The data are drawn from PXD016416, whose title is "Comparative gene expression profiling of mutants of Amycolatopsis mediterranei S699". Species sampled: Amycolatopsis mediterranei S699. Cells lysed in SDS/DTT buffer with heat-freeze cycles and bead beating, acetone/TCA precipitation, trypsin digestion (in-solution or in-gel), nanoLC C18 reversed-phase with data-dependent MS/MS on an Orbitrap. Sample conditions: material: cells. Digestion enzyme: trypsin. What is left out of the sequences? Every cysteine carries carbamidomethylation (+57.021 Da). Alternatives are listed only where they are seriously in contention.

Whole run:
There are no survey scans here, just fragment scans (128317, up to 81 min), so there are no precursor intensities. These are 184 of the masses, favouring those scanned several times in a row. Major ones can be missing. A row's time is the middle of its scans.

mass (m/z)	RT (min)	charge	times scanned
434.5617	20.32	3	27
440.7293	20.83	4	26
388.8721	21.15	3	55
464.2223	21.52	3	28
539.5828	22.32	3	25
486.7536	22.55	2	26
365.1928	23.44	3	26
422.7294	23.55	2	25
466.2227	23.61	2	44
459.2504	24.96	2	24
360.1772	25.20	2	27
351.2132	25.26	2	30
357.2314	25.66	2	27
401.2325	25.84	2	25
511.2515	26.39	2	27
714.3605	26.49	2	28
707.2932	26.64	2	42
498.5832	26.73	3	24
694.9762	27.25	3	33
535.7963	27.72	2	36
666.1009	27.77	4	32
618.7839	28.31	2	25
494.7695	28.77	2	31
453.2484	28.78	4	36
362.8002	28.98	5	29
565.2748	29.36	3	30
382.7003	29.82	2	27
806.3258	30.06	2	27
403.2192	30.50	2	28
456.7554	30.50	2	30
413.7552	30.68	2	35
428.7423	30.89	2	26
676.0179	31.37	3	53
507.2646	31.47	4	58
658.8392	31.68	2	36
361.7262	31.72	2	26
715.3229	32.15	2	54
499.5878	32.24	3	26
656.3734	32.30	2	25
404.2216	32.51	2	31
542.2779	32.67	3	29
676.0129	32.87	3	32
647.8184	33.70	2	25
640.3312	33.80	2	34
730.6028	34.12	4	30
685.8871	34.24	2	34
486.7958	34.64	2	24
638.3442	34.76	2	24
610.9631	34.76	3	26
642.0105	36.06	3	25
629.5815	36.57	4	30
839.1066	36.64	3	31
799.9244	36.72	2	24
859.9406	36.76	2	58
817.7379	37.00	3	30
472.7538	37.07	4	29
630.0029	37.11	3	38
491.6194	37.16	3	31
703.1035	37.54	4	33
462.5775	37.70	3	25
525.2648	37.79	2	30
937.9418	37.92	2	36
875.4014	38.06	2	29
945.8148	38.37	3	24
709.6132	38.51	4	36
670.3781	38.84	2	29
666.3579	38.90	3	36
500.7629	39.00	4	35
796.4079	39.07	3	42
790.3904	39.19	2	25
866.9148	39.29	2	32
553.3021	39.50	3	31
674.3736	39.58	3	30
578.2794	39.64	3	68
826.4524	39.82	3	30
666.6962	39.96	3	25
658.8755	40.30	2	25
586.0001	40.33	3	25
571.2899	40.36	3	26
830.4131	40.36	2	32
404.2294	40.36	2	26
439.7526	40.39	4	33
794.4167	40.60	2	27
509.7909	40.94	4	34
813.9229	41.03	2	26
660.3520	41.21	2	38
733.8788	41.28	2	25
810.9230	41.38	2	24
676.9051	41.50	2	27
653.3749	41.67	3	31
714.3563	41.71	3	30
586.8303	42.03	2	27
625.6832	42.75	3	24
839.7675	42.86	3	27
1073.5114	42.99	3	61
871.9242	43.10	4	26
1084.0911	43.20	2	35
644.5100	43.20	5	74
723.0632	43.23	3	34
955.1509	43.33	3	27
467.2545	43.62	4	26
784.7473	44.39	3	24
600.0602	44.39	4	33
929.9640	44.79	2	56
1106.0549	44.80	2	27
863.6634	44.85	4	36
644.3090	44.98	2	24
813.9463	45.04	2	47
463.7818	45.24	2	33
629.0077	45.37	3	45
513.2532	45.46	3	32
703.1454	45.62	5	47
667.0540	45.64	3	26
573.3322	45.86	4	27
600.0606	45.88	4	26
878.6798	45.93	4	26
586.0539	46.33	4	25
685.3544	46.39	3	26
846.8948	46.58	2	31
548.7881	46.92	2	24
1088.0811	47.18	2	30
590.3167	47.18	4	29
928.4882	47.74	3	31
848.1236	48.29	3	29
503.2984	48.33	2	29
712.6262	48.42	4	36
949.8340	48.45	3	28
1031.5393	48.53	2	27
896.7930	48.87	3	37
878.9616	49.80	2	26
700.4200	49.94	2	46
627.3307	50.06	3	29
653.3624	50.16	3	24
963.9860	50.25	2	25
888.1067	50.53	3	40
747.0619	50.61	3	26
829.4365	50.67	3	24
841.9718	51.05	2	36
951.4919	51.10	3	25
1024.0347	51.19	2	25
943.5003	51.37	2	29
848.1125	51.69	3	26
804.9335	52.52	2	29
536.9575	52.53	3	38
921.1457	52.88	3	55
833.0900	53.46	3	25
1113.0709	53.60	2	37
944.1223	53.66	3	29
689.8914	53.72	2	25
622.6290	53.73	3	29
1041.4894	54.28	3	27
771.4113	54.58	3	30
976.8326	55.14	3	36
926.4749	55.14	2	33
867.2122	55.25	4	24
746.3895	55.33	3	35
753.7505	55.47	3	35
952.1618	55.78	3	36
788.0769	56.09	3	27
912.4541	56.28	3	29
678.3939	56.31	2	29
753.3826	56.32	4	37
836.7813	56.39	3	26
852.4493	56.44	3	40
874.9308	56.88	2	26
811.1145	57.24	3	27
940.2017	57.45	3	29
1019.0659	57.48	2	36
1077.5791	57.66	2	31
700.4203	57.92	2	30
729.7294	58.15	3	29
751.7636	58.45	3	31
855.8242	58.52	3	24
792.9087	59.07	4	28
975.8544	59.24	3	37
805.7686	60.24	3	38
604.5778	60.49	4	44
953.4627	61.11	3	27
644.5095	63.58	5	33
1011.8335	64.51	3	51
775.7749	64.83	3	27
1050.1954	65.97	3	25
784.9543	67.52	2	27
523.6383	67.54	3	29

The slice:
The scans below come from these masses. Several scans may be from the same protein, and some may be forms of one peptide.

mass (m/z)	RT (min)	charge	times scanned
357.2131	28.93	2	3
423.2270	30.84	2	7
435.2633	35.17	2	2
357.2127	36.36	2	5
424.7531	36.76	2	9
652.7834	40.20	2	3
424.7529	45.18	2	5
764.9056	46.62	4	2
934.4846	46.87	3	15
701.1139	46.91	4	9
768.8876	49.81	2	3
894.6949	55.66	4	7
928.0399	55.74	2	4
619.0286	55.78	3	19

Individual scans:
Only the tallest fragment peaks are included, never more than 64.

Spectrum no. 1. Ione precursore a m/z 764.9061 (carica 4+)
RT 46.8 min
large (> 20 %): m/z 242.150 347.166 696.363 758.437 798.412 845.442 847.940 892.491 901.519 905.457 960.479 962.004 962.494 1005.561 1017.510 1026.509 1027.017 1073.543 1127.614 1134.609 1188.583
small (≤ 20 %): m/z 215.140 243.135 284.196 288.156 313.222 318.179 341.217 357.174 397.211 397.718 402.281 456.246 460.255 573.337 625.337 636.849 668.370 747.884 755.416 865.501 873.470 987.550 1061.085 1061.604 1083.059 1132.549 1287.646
Suggested sequence: RLPEEAPVIELDVTNQEHLDGLADKVR
Chance of being right: 0.99
Peaks accounted for: y3 +KVR = 402.281 | y7 = 758.437 | y8 +D = 873.470 | y13 2+ = 747.884 | y14 2+ +T = 798.412 | y15 2+ +V = 847.940 | y16 2+ +D = 905.457 | y17 2+ +L = 962.004 | y18 2+ +E = 1026.509 | y19 2+ +I = 1083.059 | b5 = 625.337 | b6 +A = 696.363 | b7 2+ +P = 397.211 | b8 +V = 892.491 | b9 +I = 1005.561 | b10 +E = 1134.609 | y18-H2O 2+ = 1017.510 | b9-H2O = 987.550 | b18-H2O 2+ = 1027.017 | a6 = 668.370 | int(IE-CO) = 215.140 | int(GLA) = 242.150 | int(IE) = 243.135 | int(DGLA) = 357.174

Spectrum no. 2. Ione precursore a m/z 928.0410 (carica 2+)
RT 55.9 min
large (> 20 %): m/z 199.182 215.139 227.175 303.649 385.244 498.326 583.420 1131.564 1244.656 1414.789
Suggested sequence: LLITGIITDASLAFHAAK
Chance of being right: 0.90
Peaks accounted for: y11 = 1131.564 | y12 +I = 1244.656 | b2 +LL = 227.175 | b5 +ITG = 498.326 | a2 = 199.182 | int(IT) = 215.139 | int(LITG) = 385.244

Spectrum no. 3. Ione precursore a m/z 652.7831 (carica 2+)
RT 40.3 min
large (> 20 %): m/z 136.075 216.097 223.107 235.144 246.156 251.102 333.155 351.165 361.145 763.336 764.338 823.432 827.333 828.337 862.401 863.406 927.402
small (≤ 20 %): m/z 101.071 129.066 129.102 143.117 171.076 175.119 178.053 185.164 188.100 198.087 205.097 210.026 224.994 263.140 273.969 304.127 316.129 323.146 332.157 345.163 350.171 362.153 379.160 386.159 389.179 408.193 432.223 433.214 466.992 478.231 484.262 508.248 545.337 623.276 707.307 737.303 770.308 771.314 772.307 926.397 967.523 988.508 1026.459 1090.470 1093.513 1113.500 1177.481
Suggested sequence: GASYVGM(ox)DFDAR
Chance of being right: 0.99
Peaks accounted for: y1 +R = 175.119 | y2 +A = 246.156 | y4 +FD = 508.248 | y5 +D = 623.276 | y6 +M(ox) = 770.308 | y7 +G = 827.333 | y8 +V = 926.397 | b2 +GA = 129.066 | b3 +S = 216.097 | b4 +Y = 379.160 | b5 +V = 478.231 | y7-CH4SO = 763.336 | y8-CH4SO = 862.401 | b3-H2O = 198.087 | b4-H2O = 361.145 | a2 = 101.071 | a3 = 188.100 | a4 = 351.165 | int(SYV) = 350.171 | imm Y = 136.075

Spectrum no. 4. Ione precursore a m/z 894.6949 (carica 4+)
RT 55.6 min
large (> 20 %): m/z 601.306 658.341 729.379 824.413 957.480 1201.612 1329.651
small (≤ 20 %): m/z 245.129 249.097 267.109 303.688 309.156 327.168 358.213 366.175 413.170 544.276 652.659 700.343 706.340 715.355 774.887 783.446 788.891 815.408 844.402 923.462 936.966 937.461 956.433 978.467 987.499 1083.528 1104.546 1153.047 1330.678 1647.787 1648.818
Suggested sequence: EHVDGLDGVLHSIGFAPQTCLGAPFLDAPAEDVK
Chance of being right: 0.90
Peaks accounted for: y6 = 658.341 | y7 +A = 729.379 | y8 +D = 844.402 | y9 +L = 957.480 | y10 +F = 1104.546 | y11 +P = 1201.612 | y11 2+ = 601.306 | y13 +GA = 1329.651 | y27 3+ = 937.461 | b2 +EH = 267.109 | b3 +V = 366.175 | b14 2+ = 715.355 | b15 2+ +F = 788.891 | b16 +A = 1647.787 | b16 2+ = 824.413 | b18 2+ +PQ = 936.966 | b19 2+ +T = 987.499 | y10-NH3 2+ = 544.276 | b2-H2O = 249.097 | b14-H2O 2+ = 706.340 | b16-H2O 2+ = 815.408 | b19-H2O 2+ = 978.467 | int(PF) = 245.129 | int(PQT-H2O) = 309.156 | int(PQT) = 327.168 | int(PFL) = 358.213

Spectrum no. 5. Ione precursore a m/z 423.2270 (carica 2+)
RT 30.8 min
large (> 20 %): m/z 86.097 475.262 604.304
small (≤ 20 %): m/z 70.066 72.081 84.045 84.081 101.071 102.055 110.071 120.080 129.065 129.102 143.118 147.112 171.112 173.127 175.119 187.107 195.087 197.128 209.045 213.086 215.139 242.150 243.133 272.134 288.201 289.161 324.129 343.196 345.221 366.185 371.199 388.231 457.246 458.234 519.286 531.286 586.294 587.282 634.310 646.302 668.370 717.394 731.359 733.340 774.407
Suggested sequence: AGLESVNR
Chance of being right: 0.99
Peaks accounted for: y1 +R = 175.119 | y2 +N = 289.161 | y3 +V = 388.231 | y4 +S = 475.262 | y5 +E = 604.304 | y6 +L = 717.394 | y7 +G = 774.407 | b2 +AG = 129.065 | b3 +L = 242.150 | y2-NH3 = 272.134 | y4-H2O = 457.246 | y4-NH3 = 458.234 | y5-H2O = 586.294 | y5-NH3 = 587.282 | a2 = 101.071 | int(GL-CO) = 143.118 | int(GL) = 171.112 | int(SV) = 187.107 | int(LE-CO) = 215.139 | int(LE) = 243.133 | imm V = 72.081 | imm E-H2O = 84.045 | imm L/I = 86.097 | imm E = 102.055

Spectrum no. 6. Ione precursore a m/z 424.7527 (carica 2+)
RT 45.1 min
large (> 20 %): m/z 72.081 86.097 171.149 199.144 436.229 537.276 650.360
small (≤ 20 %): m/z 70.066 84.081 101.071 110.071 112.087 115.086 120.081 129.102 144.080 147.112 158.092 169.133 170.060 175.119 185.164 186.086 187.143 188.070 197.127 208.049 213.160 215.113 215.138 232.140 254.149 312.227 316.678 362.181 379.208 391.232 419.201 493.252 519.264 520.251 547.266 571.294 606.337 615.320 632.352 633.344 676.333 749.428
Suggested sequence: VVLTGFGR
Chance of being right: 0.99
Peaks accounted for: y1 +R = 175.119 | y2 +G = 232.140 | y3 +F = 379.208 | y4 +G = 436.229 | y5 +T = 537.276 | y6 +L = 650.360 | y7 +V = 749.428 | b2 +VV = 199.144 | b3 +L = 312.227 | y1-NH3 = 158.092 | y2-NH3 = 215.113 | y3-NH3 = 362.181 | y4-NH3 = 419.201 | y5-H2O = 519.264 | y5-NH3 = 520.251 | y6-H2O = 632.352 | y6-H2O 2+ = 316.678 | a2 = 171.149 | int(VL-CO) = 185.164 | int(LT-CO) = 187.143 | int(LT-H2O) = 197.127 | int(VL) = 213.160 | int(LT) = 215.138 | imm V = 72.081 | imm L/I = 86.097 | imm R-NH3 = 112.087 | imm F = 120.081

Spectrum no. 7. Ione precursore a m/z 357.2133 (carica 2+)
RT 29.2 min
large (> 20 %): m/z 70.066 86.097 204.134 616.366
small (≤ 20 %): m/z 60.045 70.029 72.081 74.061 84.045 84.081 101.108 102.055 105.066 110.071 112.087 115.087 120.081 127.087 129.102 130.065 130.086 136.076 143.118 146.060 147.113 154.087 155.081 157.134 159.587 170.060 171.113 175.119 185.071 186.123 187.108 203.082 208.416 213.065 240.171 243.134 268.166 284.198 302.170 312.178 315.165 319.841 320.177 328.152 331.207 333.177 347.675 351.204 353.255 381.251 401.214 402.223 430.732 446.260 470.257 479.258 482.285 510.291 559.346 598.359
Suggested sequence: PGLLEGK
Chance of being right: 0.99
Peaks accounted for: y1 +K = 147.113 | y2 +G = 204.134 | y3 +E = 333.177 | y4 +L = 446.260 | y5 +L = 559.346 | y6 +G = 616.366 | b2 +PG = 155.081 | b3 +L = 268.166 | b4 +L = 381.251 | b5 +E = 510.291 | y1-H2O = 129.102 | y1-NH3 = 130.086 | y2-H2O = 186.123 | y2-NH3 = 187.108 | y3-H2O = 315.165 | y6-H2O = 598.359 | a2 = 127.087 | a3 = 240.171 | a4 = 353.255 | int(GL-CO) = 143.118 | int(GL) = 171.113 | int(LE) = 243.134 | int(GLL) = 284.198 | imm P = 70.066 | imm E-H2O = 84.045 | imm K-NH3 = 84.081 | imm L/I = 86.097 | imm K = 101.108 | imm E = 102.055

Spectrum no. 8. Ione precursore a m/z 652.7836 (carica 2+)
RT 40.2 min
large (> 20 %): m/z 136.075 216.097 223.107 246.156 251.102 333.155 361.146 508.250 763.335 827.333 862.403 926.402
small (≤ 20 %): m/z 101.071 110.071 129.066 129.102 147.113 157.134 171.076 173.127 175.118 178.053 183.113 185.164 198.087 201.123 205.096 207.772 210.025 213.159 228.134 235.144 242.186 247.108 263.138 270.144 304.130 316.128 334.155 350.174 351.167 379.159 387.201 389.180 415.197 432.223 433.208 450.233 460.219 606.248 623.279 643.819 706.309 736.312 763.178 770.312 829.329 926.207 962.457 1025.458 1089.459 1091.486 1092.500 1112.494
The same precursor as scan 3 and at about the same time. The peaks in common include scan 3's b4, y1, y2, y4, y5, y6, y7 and y8.
Suggested sequence: GASYVGM(ox)DFDAR
Chance of being right: 0.99
Peaks accounted for: y1 +R = 175.118 | y2 +A = 246.156 | y4 +FD = 508.250 | y5 +D = 623.279 | y6 +M(ox) = 770.312 | y7 +G = 827.333 | y8 +V = 926.402 | y9 +Y = 1089.459 | b2 +GA = 129.066 | b3 +S = 216.097 | b4 +Y = 379.159 | y5-NH3 = 606.248 | y6-CH4SO = 706.309 | y7-CH4SO = 763.335 | y8-CH4SO = 862.403 | y10-CH4SO = 1112.494 | b3-H2O = 198.087 | b4-H2O = 361.146 | b5-H2O = 460.219 | a2 = 101.071 | a4 = 351.167 | int(SY-CO) = 223.107 | int(YV-CO) = 235.144 | int(SY) = 251.102 | int(YV) = 263.138 | int(VGM(ox)) = 304.130 | imm Y = 136.075

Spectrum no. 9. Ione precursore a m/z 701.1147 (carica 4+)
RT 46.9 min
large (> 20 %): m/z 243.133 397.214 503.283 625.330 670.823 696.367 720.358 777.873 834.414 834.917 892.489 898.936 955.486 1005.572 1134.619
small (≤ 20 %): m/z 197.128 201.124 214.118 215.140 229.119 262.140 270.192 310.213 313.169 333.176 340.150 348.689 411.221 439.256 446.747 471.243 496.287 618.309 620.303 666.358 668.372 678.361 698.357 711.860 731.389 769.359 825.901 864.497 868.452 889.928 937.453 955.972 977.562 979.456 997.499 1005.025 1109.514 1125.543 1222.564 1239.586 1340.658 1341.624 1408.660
Against scan 1, the neutral mass is about 255.17 Da lighter. Shared peaks include that scan's b5, b6, b7 2+, b8, b9 and b10. Moved by the same mass, divided by the ion's charge: scan 1's y7 to 503.283 (y5 here), y8 to 618.309 (y6 here), y13 2+ to 620.303 (y11 2+ here), y14 2+ to 670.823 (y12 2+ here), y15 2+ to 720.358 (y13 2+ here).
Suggested sequence: RLPEEAPVIELDVTNQEHLDGLADK
Chance of being right: 0.99
Peaks accounted for: y2 +DK = 262.140 | y3 +A = 333.176 | y5 +GL = 503.283 | y6 +D = 618.309 | y7 +L = 731.389 | y8 +H = 868.452 | y9 +E = 997.499 | y10 +Q = 1125.543 | y11 +N = 1239.586 | y11 2+ = 620.303 | y12 2+ +T = 670.823 | y13 2+ +V = 720.358 | y14 2+ +D = 777.873 | y15 2+ +L = 834.414 | y16 2+ +E = 898.936 | y17 2+ +I = 955.486 | b2 +RL = 270.192 | b4 +PE = 496.287 | b5 +E = 625.330 | b5 2+ = 313.169 | b6 +A = 696.367 | b6 2+ = 348.689 | b7 2+ +P = 397.214 | b8 +V = 892.489 | b8 2+ = 446.747 | b9 +I = 1005.572 | b10 +E = 1134.619 | y11-NH3 = 1222.564 | y14-NH3 2+ = 769.359 | y15-NH3 2+ = 825.901 | y16-H2O 2+ = 889.928 | b6-H2O = 678.361 | a6 = 668.372 | a8 = 864.497 | int(PV) = 197.128 | int(VT) = 201.124 | int(IE-CO) = 215.140 | int(LD) = 229.119 | int(IE) = 243.133 | int(PVI) = 310.213 | int(PVIE) = 439.256 | int(IELD) = 471.243 | y15 2+ isotope = 834.917

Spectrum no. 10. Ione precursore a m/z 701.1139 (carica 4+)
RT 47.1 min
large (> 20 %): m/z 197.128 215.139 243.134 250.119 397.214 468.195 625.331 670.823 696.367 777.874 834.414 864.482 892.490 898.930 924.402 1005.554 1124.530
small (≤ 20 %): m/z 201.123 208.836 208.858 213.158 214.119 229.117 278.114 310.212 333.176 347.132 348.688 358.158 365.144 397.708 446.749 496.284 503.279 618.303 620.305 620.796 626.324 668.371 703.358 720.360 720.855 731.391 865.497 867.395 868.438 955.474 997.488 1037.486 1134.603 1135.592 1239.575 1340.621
The same precursor as scan 9 and at about the same time. The peaks in common include scan 9's y11, y11 2+, y12 2+, y13 2+, y14 2+, y15 2+, y16 2+ and y17 2+.
Suggested sequence: RLPEEAPVIELDVTNQEHLDGLADK
Chance of being right: 0.99
Peaks accounted for: y3 +ADK = 333.176 | y5 +GL = 503.279 | y6 +D = 618.303 | y7 +L = 731.391 | y8 +H = 868.438 | y9 +E = 997.488 | y11 +NQ = 1239.575 | y11 2+ = 620.305 | y12 +T = 1340.621 | y12 2+ = 670.823 | y13 2+ +V = 720.360 | y14 2+ +D = 777.874 | y15 2+ +L = 834.414 | y16 2+ +E = 898.930 | y17 2+ +I = 955.474 | b4 = 496.284 | b5 +E = 625.331 | b6 +A = 696.367 | b6 2+ = 348.688 | b7 2+ +P = 397.214 | b8 +V = 892.490 | b8 2+ = 446.749 | b9 +I = 1005.554 | b10 +E = 1134.603 | a6 = 668.371 | int(PV) = 197.128 | int(VT) = 201.123 | int(VI) = 213.158 | int(IE-CO) = 215.139 | int(LD) = 229.117 | int(IE) = 243.134 | int(PVI) = 310.212 | int(ELD) = 358.158

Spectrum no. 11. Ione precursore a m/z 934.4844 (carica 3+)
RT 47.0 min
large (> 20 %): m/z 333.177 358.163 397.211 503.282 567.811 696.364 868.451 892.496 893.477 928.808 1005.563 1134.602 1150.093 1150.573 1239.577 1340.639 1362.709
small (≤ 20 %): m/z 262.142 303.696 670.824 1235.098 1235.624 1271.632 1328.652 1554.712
The same neutral mass as scan 9, at another charge and at about the same time. Shared peaks include scan 9's b9, b10, y2, y3, y5, y8, y11 and y12 2+.
Suggested sequence: RLPEEAPVIELDVTNQEHLDGLADK
Chance of being right: 0.99
Peaks accounted for: y2 +DK = 262.142 | y3 +A = 333.177 | y5 +GL = 503.282 | y8 +HLD = 868.451 | y11 +NQE = 1239.577 | y12 +T = 1340.639 | y12 2+ = 670.824 | y14 +DV = 1554.712 | b6 = 696.364 | b7 2+ +P = 397.211 | b8 +V = 892.496 | b9 +I = 1005.563 | b10 +E = 1134.602 | b10 2+ = 567.811 | b12 +LD = 1362.709 | b20 2+ = 1150.093 | prec-NH3 3+ = 928.808

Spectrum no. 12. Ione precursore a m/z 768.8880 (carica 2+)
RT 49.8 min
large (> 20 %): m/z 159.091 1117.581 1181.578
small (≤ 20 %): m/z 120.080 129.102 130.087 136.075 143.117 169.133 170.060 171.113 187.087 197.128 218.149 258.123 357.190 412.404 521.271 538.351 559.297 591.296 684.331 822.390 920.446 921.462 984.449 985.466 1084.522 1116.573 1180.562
Suggested sequence: VAWPVYNWM(ox)GVAK
Chance of being right: 0.90
Peaks accounted for: y2 +AK = 218.149 | y5 +M(ox)GV = 521.271 | y8 +YNW = 984.449 | y10 +PV = 1180.562 | b2 +VA = 171.113 | b3 +W = 357.190 | y1-H2O = 129.102 | y1-NH3 = 130.087 | y10-CH4SO = 1116.573 | a2 = 143.117 | int(PV-CO) = 169.133 | int(PV) = 197.128 | int(AW) = 258.123 | imm Y = 136.075 | imm W = 159.091

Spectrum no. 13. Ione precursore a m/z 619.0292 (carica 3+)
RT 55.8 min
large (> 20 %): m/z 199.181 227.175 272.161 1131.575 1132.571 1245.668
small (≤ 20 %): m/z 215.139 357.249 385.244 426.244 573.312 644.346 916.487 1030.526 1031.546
Suggested sequence: LLITGIITDASLAFHAAK
Chance of being right: 0.90
Peaks accounted for: y4 = 426.244 | y5 +F = 573.312 | y6 +A = 644.346 | y10 = 1030.526 | y11 +T = 1131.575 | b2 +LL = 227.175 | y3-NH3 = 272.161 | a2 = 199.181 | int(IT) = 215.139 | int(LITG) = 385.244

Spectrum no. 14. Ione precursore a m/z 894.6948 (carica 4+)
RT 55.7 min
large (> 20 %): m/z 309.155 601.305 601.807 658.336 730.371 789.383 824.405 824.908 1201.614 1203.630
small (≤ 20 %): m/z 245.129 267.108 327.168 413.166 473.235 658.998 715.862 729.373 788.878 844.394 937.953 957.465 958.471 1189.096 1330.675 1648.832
The same precursor as scan 4 and at about the same time. Recurring here: that scan's b2, b15 2+, b16 2+, y6, y7, y8, y11 and y11 2+.
Suggested sequence: EHVDGLDGVLHSIGFAPQTCLGAPFLDAPAEDVK
Chance of being right: 0.60
Peaks accounted for: y6 = 658.336 | y7 +A = 729.373 | y8 +D = 844.394 | y11 +PFL = 1201.614 | y11 2+ = 601.305 | b2 +EH = 267.108 | b15 2+ = 788.878 | b16 2+ +A = 824.405 | int(PAED) = 413.166 | int(PFLD) = 473.235 | y11 2+ isotope = 601.807 | b16 2+ isotope = 824.908

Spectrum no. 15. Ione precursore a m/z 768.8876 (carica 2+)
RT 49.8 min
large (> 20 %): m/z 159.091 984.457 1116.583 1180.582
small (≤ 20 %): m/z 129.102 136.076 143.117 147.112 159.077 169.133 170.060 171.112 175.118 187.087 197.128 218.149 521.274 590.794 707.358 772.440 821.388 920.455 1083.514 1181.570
Same precursor as scan 12 and at about the same time. Shared peaks include scan 12's b2, y2, y5, y8 and y10.
Suggested sequence: VAWPVYNWM(ox)GVAK
Chance of being right: 0.99
Peaks accounted for: y1 +K = 147.112 | y2 +A = 218.149 | y5 +M(ox)GV = 521.274 | y6 +W = 707.358 | y7 +N = 821.388 | y8 +Y = 984.457 | y10 +PV = 1180.582 | y10 2+ = 590.794 | b2 +VA = 171.112 | y1-H2O = 129.102 | y8-CH4SO = 920.455 | y10-CH4SO = 1116.583 | a2 = 143.117 | int(PV-CO) = 169.133 | int(PV) = 197.128 | imm Y = 136.076 | imm W = 159.091

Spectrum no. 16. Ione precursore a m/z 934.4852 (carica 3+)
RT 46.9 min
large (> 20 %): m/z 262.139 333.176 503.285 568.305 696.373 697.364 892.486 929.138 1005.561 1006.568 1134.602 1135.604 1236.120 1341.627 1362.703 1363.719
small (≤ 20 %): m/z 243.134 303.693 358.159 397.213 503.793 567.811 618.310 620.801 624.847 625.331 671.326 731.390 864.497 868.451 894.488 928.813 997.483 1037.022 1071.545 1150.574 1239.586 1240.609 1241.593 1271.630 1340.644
Same precursor as scan 11 and at about the same time. Recurring here: that scan's b10 2+, b12, y2, y3, y5, y8, y11 and y12.
Suggested sequence: RLPEEAPVIELDVTNQEHLDGLADK
Chance of being right: 0.99
Peaks accounted for: y2 +DK = 262.139 | y3 +A = 333.176 | y5 +GL = 503.285 | y6 +D = 618.310 | y7 +L = 731.390 | y8 +H = 868.451 | y9 +E = 997.483 | y11 +NQ = 1239.586 | y12 +T = 1340.644 | b5 = 625.331 | b6 +A = 696.373 | b7 2+ +P = 397.213 | b8 +V = 892.486 | b9 +I = 1005.561 | b10 +E = 1134.602 | b10 2+ = 567.811 | b12 +LD = 1362.703 | a8 = 864.497 | prec-NH3 3+ = 928.813 | int(IE) = 243.134 | int(ELD) = 358.159 | b10 isotope = 1135.604

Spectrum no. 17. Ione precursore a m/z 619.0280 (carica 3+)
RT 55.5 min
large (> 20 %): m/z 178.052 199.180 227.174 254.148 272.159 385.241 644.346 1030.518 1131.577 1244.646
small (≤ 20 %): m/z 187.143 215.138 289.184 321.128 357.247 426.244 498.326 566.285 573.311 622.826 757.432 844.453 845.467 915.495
The same precursor as scan 13 and at about the same time. The peaks in common include that scan's b2, y4, y5, y6, y10 and y11.
Suggested sequence: LLITGIITDASLAFHAAK
Chance of being right: 0.99
Peaks accounted for: y3 +AAK = 289.184 | y4 +H = 426.244 | y5 +F = 573.311 | y6 +A = 644.346 | y7 +L = 757.432 | y8 +S = 844.453 | y9 +A = 915.495 | y10 +D = 1030.518 | y11 +T = 1131.577 | y11 2+ = 566.285 | y12 +I = 1244.646 | y12 2+ = 622.826 | b2 +LL = 227.174 | b5 +ITG = 498.326 | y3-NH3 = 272.159 | a2 = 199.180 | int(IT-CO) = 187.143 | int(IT) = 215.138 | int(LITG) = 385.241

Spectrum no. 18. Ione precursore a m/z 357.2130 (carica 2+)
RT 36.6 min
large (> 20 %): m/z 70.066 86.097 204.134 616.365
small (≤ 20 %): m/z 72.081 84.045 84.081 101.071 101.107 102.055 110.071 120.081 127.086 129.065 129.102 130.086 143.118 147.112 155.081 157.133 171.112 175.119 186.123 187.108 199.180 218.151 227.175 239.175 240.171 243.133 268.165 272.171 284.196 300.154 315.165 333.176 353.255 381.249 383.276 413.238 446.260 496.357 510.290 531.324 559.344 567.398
Same precursor as scan 7, but 7 min later. The peaks in common include scan 7's b4, b5, y1, y2, y3, y4, y5 and y6.
Suggested sequence: PGLLEGK
Chance of being right: 0.99
Peaks accounted for: y1 +K = 147.112 | y2 +G = 204.134 | y3 +E = 333.176 | y4 +L = 446.260 | y5 +L = 559.344 | y6 +G = 616.365 | b2 +PG = 155.081 | b3 +L = 268.165 | b4 +L = 381.249 | b5 +E = 510.290 | y1-H2O = 129.102 | y1-NH3 = 130.086 | y2-H2O = 186.123 | y2-NH3 = 187.108 | y3-H2O = 315.165 | a2 = 127.086 | a3 = 240.171 | a4 = 353.255 | int(GL-CO) = 143.118 | int(GL) = 171.112 | int(LL-CO) = 199.180 | int(LL) = 227.175 | int(LE) = 243.133 | int(GLL) = 284.196 | int(LEG) = 300.154 | int(GLLE) = 413.238 | imm P = 70.066 | imm E-H2O = 84.045 | imm K-NH3 = 84.081 | imm L/I = 86.097 | imm K = 101.107 | imm E = 102.055

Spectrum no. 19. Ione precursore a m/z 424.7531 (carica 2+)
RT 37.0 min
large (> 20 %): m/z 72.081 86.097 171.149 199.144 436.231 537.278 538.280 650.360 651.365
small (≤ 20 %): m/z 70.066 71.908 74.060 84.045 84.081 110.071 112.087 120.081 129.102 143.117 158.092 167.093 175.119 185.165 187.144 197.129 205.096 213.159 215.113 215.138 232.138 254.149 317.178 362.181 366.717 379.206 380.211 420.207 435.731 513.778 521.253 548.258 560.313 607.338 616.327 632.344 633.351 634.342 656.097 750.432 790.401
Same precursor as scan 6, but 8 min earlier. Recurring here: that scan's b2, y1, y2, y3, y4, y5 and y6.
Suggested sequence: VVLTGFGR
Chance of being right: 0.99
Peaks accounted for: y1 +R = 175.119 | y2 +G = 232.138 | y3 +F = 379.206 | y4 +G = 436.231 | y5 +T = 537.278 | y6 +L = 650.360 | b2 +VV = 199.144 | y1-NH3 = 158.092 | y2-NH3 = 215.113 | y3-NH3 = 362.181 | y6-H2O = 632.344 | a2 = 171.149 | int(VL-CO) = 185.165 | int(LT-CO) = 187.144 | int(LT-H2O) = 197.129 | int(GF) = 205.096 | int(VL) = 213.159 | int(LT) = 215.138 | imm V = 72.081 | imm T = 74.060 | imm L/I = 86.097 | imm R-NH3 = 112.087 | imm F = 120.081

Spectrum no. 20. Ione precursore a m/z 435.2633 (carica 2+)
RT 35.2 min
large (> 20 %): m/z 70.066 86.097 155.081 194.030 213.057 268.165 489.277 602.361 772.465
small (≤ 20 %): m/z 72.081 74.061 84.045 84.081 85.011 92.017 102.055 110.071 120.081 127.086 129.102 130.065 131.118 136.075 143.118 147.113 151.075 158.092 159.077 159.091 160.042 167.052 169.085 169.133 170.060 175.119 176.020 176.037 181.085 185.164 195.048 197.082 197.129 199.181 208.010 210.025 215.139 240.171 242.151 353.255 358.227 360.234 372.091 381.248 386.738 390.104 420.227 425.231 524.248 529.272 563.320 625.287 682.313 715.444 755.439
Relative to scan 7, this peptide measures about 156.10 Da heavier. Shared peaks include that scan's b2, b3 and b4. Shifted by that mass: scan 7's y2 to 360.234 (y3 here), y3 to 489.277 (y4 here), y4 to 602.361 (y5 here), y5 to 715.444 (y6 here), y6 to 772.465 (y7 here).
Suggested sequence: PGLLEGKR
Chance of being right: 0.99
Peaks accounted for: y1 +R = 175.119 | y3 +GK = 360.234 | y4 +E = 489.277 | y5 +L = 602.361 | y6 +L = 715.444 | y6 2+ = 358.227 | y7 +G = 772.465 | y7 2+ = 386.738 | b2 +PG = 155.081 | b3 +L = 268.165 | b4 +L = 381.248 | y1-NH3 = 158.092 | y7-NH3 = 755.439 | a2 = 127.086 | a3 = 240.171 | a4 = 353.255 | imm P = 70.066 | imm E-H2O = 84.045 | imm K-NH3 = 84.081 | imm L/I = 86.097 | imm E = 102.055

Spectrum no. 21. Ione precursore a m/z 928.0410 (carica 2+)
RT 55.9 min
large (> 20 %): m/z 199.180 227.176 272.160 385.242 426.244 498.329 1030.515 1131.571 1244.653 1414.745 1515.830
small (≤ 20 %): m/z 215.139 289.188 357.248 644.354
The same precursor as scan 2 and at about the same time. Recurring here: that scan's b2, b5, y11 and y12.
Suggested sequence: LLITGIITDASLAFHAAK
Chance of being right: 0.99
Peaks accounted for: y3 +AAK = 289.188 | y4 +H = 426.244 | y6 +AF = 644.354 | y10 = 1030.515 | y11 +T = 1131.571 | y12 +I = 1244.653 | y14 +GI = 1414.745 | y15 +T = 1515.830 | b2 +LL = 227.176 | b5 +ITG = 498.329 | y3-NH3 = 272.160 | a2 = 199.180 | int(IT) = 215.139 | int(LITG) = 385.242

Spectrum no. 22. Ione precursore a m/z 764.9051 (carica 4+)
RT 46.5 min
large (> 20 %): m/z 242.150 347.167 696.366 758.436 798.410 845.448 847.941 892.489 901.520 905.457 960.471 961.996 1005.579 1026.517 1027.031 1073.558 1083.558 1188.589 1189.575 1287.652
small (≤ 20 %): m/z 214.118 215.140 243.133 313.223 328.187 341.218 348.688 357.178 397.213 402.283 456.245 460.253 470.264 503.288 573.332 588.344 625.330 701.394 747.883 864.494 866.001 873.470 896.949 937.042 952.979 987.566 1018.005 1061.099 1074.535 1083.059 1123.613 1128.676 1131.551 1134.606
Same precursor as scan 1 and at about the same time. The peaks in common include scan 1's y8, y13 2+, y14 2+, y15 2+, y16 2+, y17 2+, y18 2+ and y19 2+.
Suggested sequence: RLPEEAPVIELDVTNQEHLDGLADKVR
Chance of being right: 0.99
Peaks accounted for: y3 +KVR = 402.283 | y5 +AD = 588.344 | y8 +DGL = 873.470 | y10 +HL = 1123.613 | y13 2+ +NQE = 747.883 | y14 2+ +T = 798.410 | y15 2+ +V = 847.941 | y16 2+ +D = 905.457 | y17 2+ +L = 961.996 | y18 2+ +E = 1026.517 | y19 2+ +I = 1083.059 | b5 = 625.330 | b6 +A = 696.366 | b6 2+ = 348.688 | b7 2+ +P = 397.213 | b8 +V = 892.489 | b9 +I = 1005.579 | b9 2+ = 503.288 | b10 +E = 1134.606 | y16-NH3 2+ = 896.949 | y18-NH3 2+ = 1018.005 | y19-NH3 2+ = 1074.535 | b9-H2O = 987.566 | b18-H2O 2+ = 1027.031 | b19-H2O 2+ = 1083.558 | a8 = 864.494 | int(IE-CO) = 215.140 | int(GLA) = 242.150 | int(IE) = 243.133 | int(LDV) = 328.187 | int(DGLA) = 357.178

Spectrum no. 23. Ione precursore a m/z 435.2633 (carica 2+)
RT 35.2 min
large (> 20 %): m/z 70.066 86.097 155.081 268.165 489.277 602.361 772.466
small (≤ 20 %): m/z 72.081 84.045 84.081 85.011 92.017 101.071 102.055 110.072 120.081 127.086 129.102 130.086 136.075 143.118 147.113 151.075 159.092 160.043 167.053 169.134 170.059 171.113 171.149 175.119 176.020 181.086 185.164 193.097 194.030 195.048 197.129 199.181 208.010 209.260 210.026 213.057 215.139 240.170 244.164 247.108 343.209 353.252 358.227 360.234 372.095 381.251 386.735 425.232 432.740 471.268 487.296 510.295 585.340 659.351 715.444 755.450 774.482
The same precursor as scan 20 and at about the same time. The peaks in common include that scan's y1, y3, y4, y5, y6, y6 2+, y7 and y7 2+.
Suggested sequence: PGLLEGKR
Chance of being right: 0.99
Peaks accounted for: y1 +R = 175.119 | y3 +GK = 360.234 | y4 +E = 489.277 | y5 +L = 602.361 | y6 +L = 715.444 | y6 2+ = 358.227 | y7 +G = 772.466 | y7 2+ = 386.735 | b2 +PG = 155.081 | b3 +L = 268.165 | b4 +L = 381.251 | b5 +E = 510.295 | y3-NH3 = 343.209 | y4-H2O = 471.268 | y5-NH3 = 585.340 | a2 = 127.086 | a3 = 240.170 | a4 = 353.252 | int(GL-CO) = 143.118 | int(GL) = 171.113 | imm P = 70.066 | imm E-H2O = 84.045 | imm K-NH3 = 84.081 | imm L/I = 86.097 | imm E = 102.055

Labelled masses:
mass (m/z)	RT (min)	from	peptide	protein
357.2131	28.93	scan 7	PGLLEGK	Enoyl-[acyl-carrier-protein] reductase [NADH] (A0A9R0NZJ6)
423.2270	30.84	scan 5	AGLESVNR	Enoyl-[acyl-carrier-protein] reductase [NADH] (A0A9R0NZJ6)
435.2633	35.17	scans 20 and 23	PGLLEGKR	Enoyl-[acyl-carrier-protein] reductase [NADH] (A0A9R0NZJ6)
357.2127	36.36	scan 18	PGLLEGK	Enoyl-[acyl-carrier-protein] reductase [NADH] (A0A9R0NZJ6)
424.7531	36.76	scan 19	VVLTGFGR	Enoyl-[acyl-carrier-protein] reductase [NADH] (A0A9R0NZJ6)
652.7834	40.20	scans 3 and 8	GASYVGM(ox)DFDAR	Enoyl-[acyl-carrier-protein] reductase [NADH] (A0A9R0NZJ6)
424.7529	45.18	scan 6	VVLTGFGR	Enoyl-[acyl-carrier-protein] reductase [NADH] (A0A9R0NZJ6)
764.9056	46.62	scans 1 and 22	RLPEEAPVIELDVTNQEHLDGLADKVR	Enoyl-[acyl-carrier-protein] reductase [NADH] (A0A9R0NZJ6)
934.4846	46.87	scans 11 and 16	RLPEEAPVIELDVTNQEHLDGLADK	Enoyl-[acyl-carrier-protein] reductase [NADH] (A0A9R0NZJ6)
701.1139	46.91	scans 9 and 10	RLPEEAPVIELDVTNQEHLDGLADK	Enoyl-[acyl-carrier-protein] reductase [NADH] (A0A9R0NZJ6)
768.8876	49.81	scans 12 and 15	VAWPVYNWM(ox)GVAK	Enoyl-[acyl-carrier-protein] reductase [NADH] (A0A9R0NZJ6)
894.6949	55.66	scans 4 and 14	EHVDGLDGVLHSIGFAPQTCLGAPFLDAPAEDVK	Enoyl-[acyl-carrier-protein] reductase [NADH] (A0A9R0NZJ6)
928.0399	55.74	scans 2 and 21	LLITGIITDASLAFHAAK	Enoyl-[acyl-carrier-protein] reductase [NADH] (A0A9R0NZJ6)
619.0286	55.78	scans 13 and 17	LLITGIITDASLAFHAAK	Enoyl-[acyl-carrier-protein] reductase [NADH] (A0A9R0NZJ6)

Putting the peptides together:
- Scans 1, 2, 3, 4, 5, 6, 7, 8, 9, 10, 11, 12, 13, 15, 16, 17, 18, 19, 20, 21, 22 and 23: 10 peptides of Enoyl-[acyl-carrier-protein] reductase [NADH] (RAM_25150, A0A9R0NZJ6). These scans cover residues 2-27, 36-43, 53-113 and 137-169 of its 255 residues. Scan 14 may belong here too.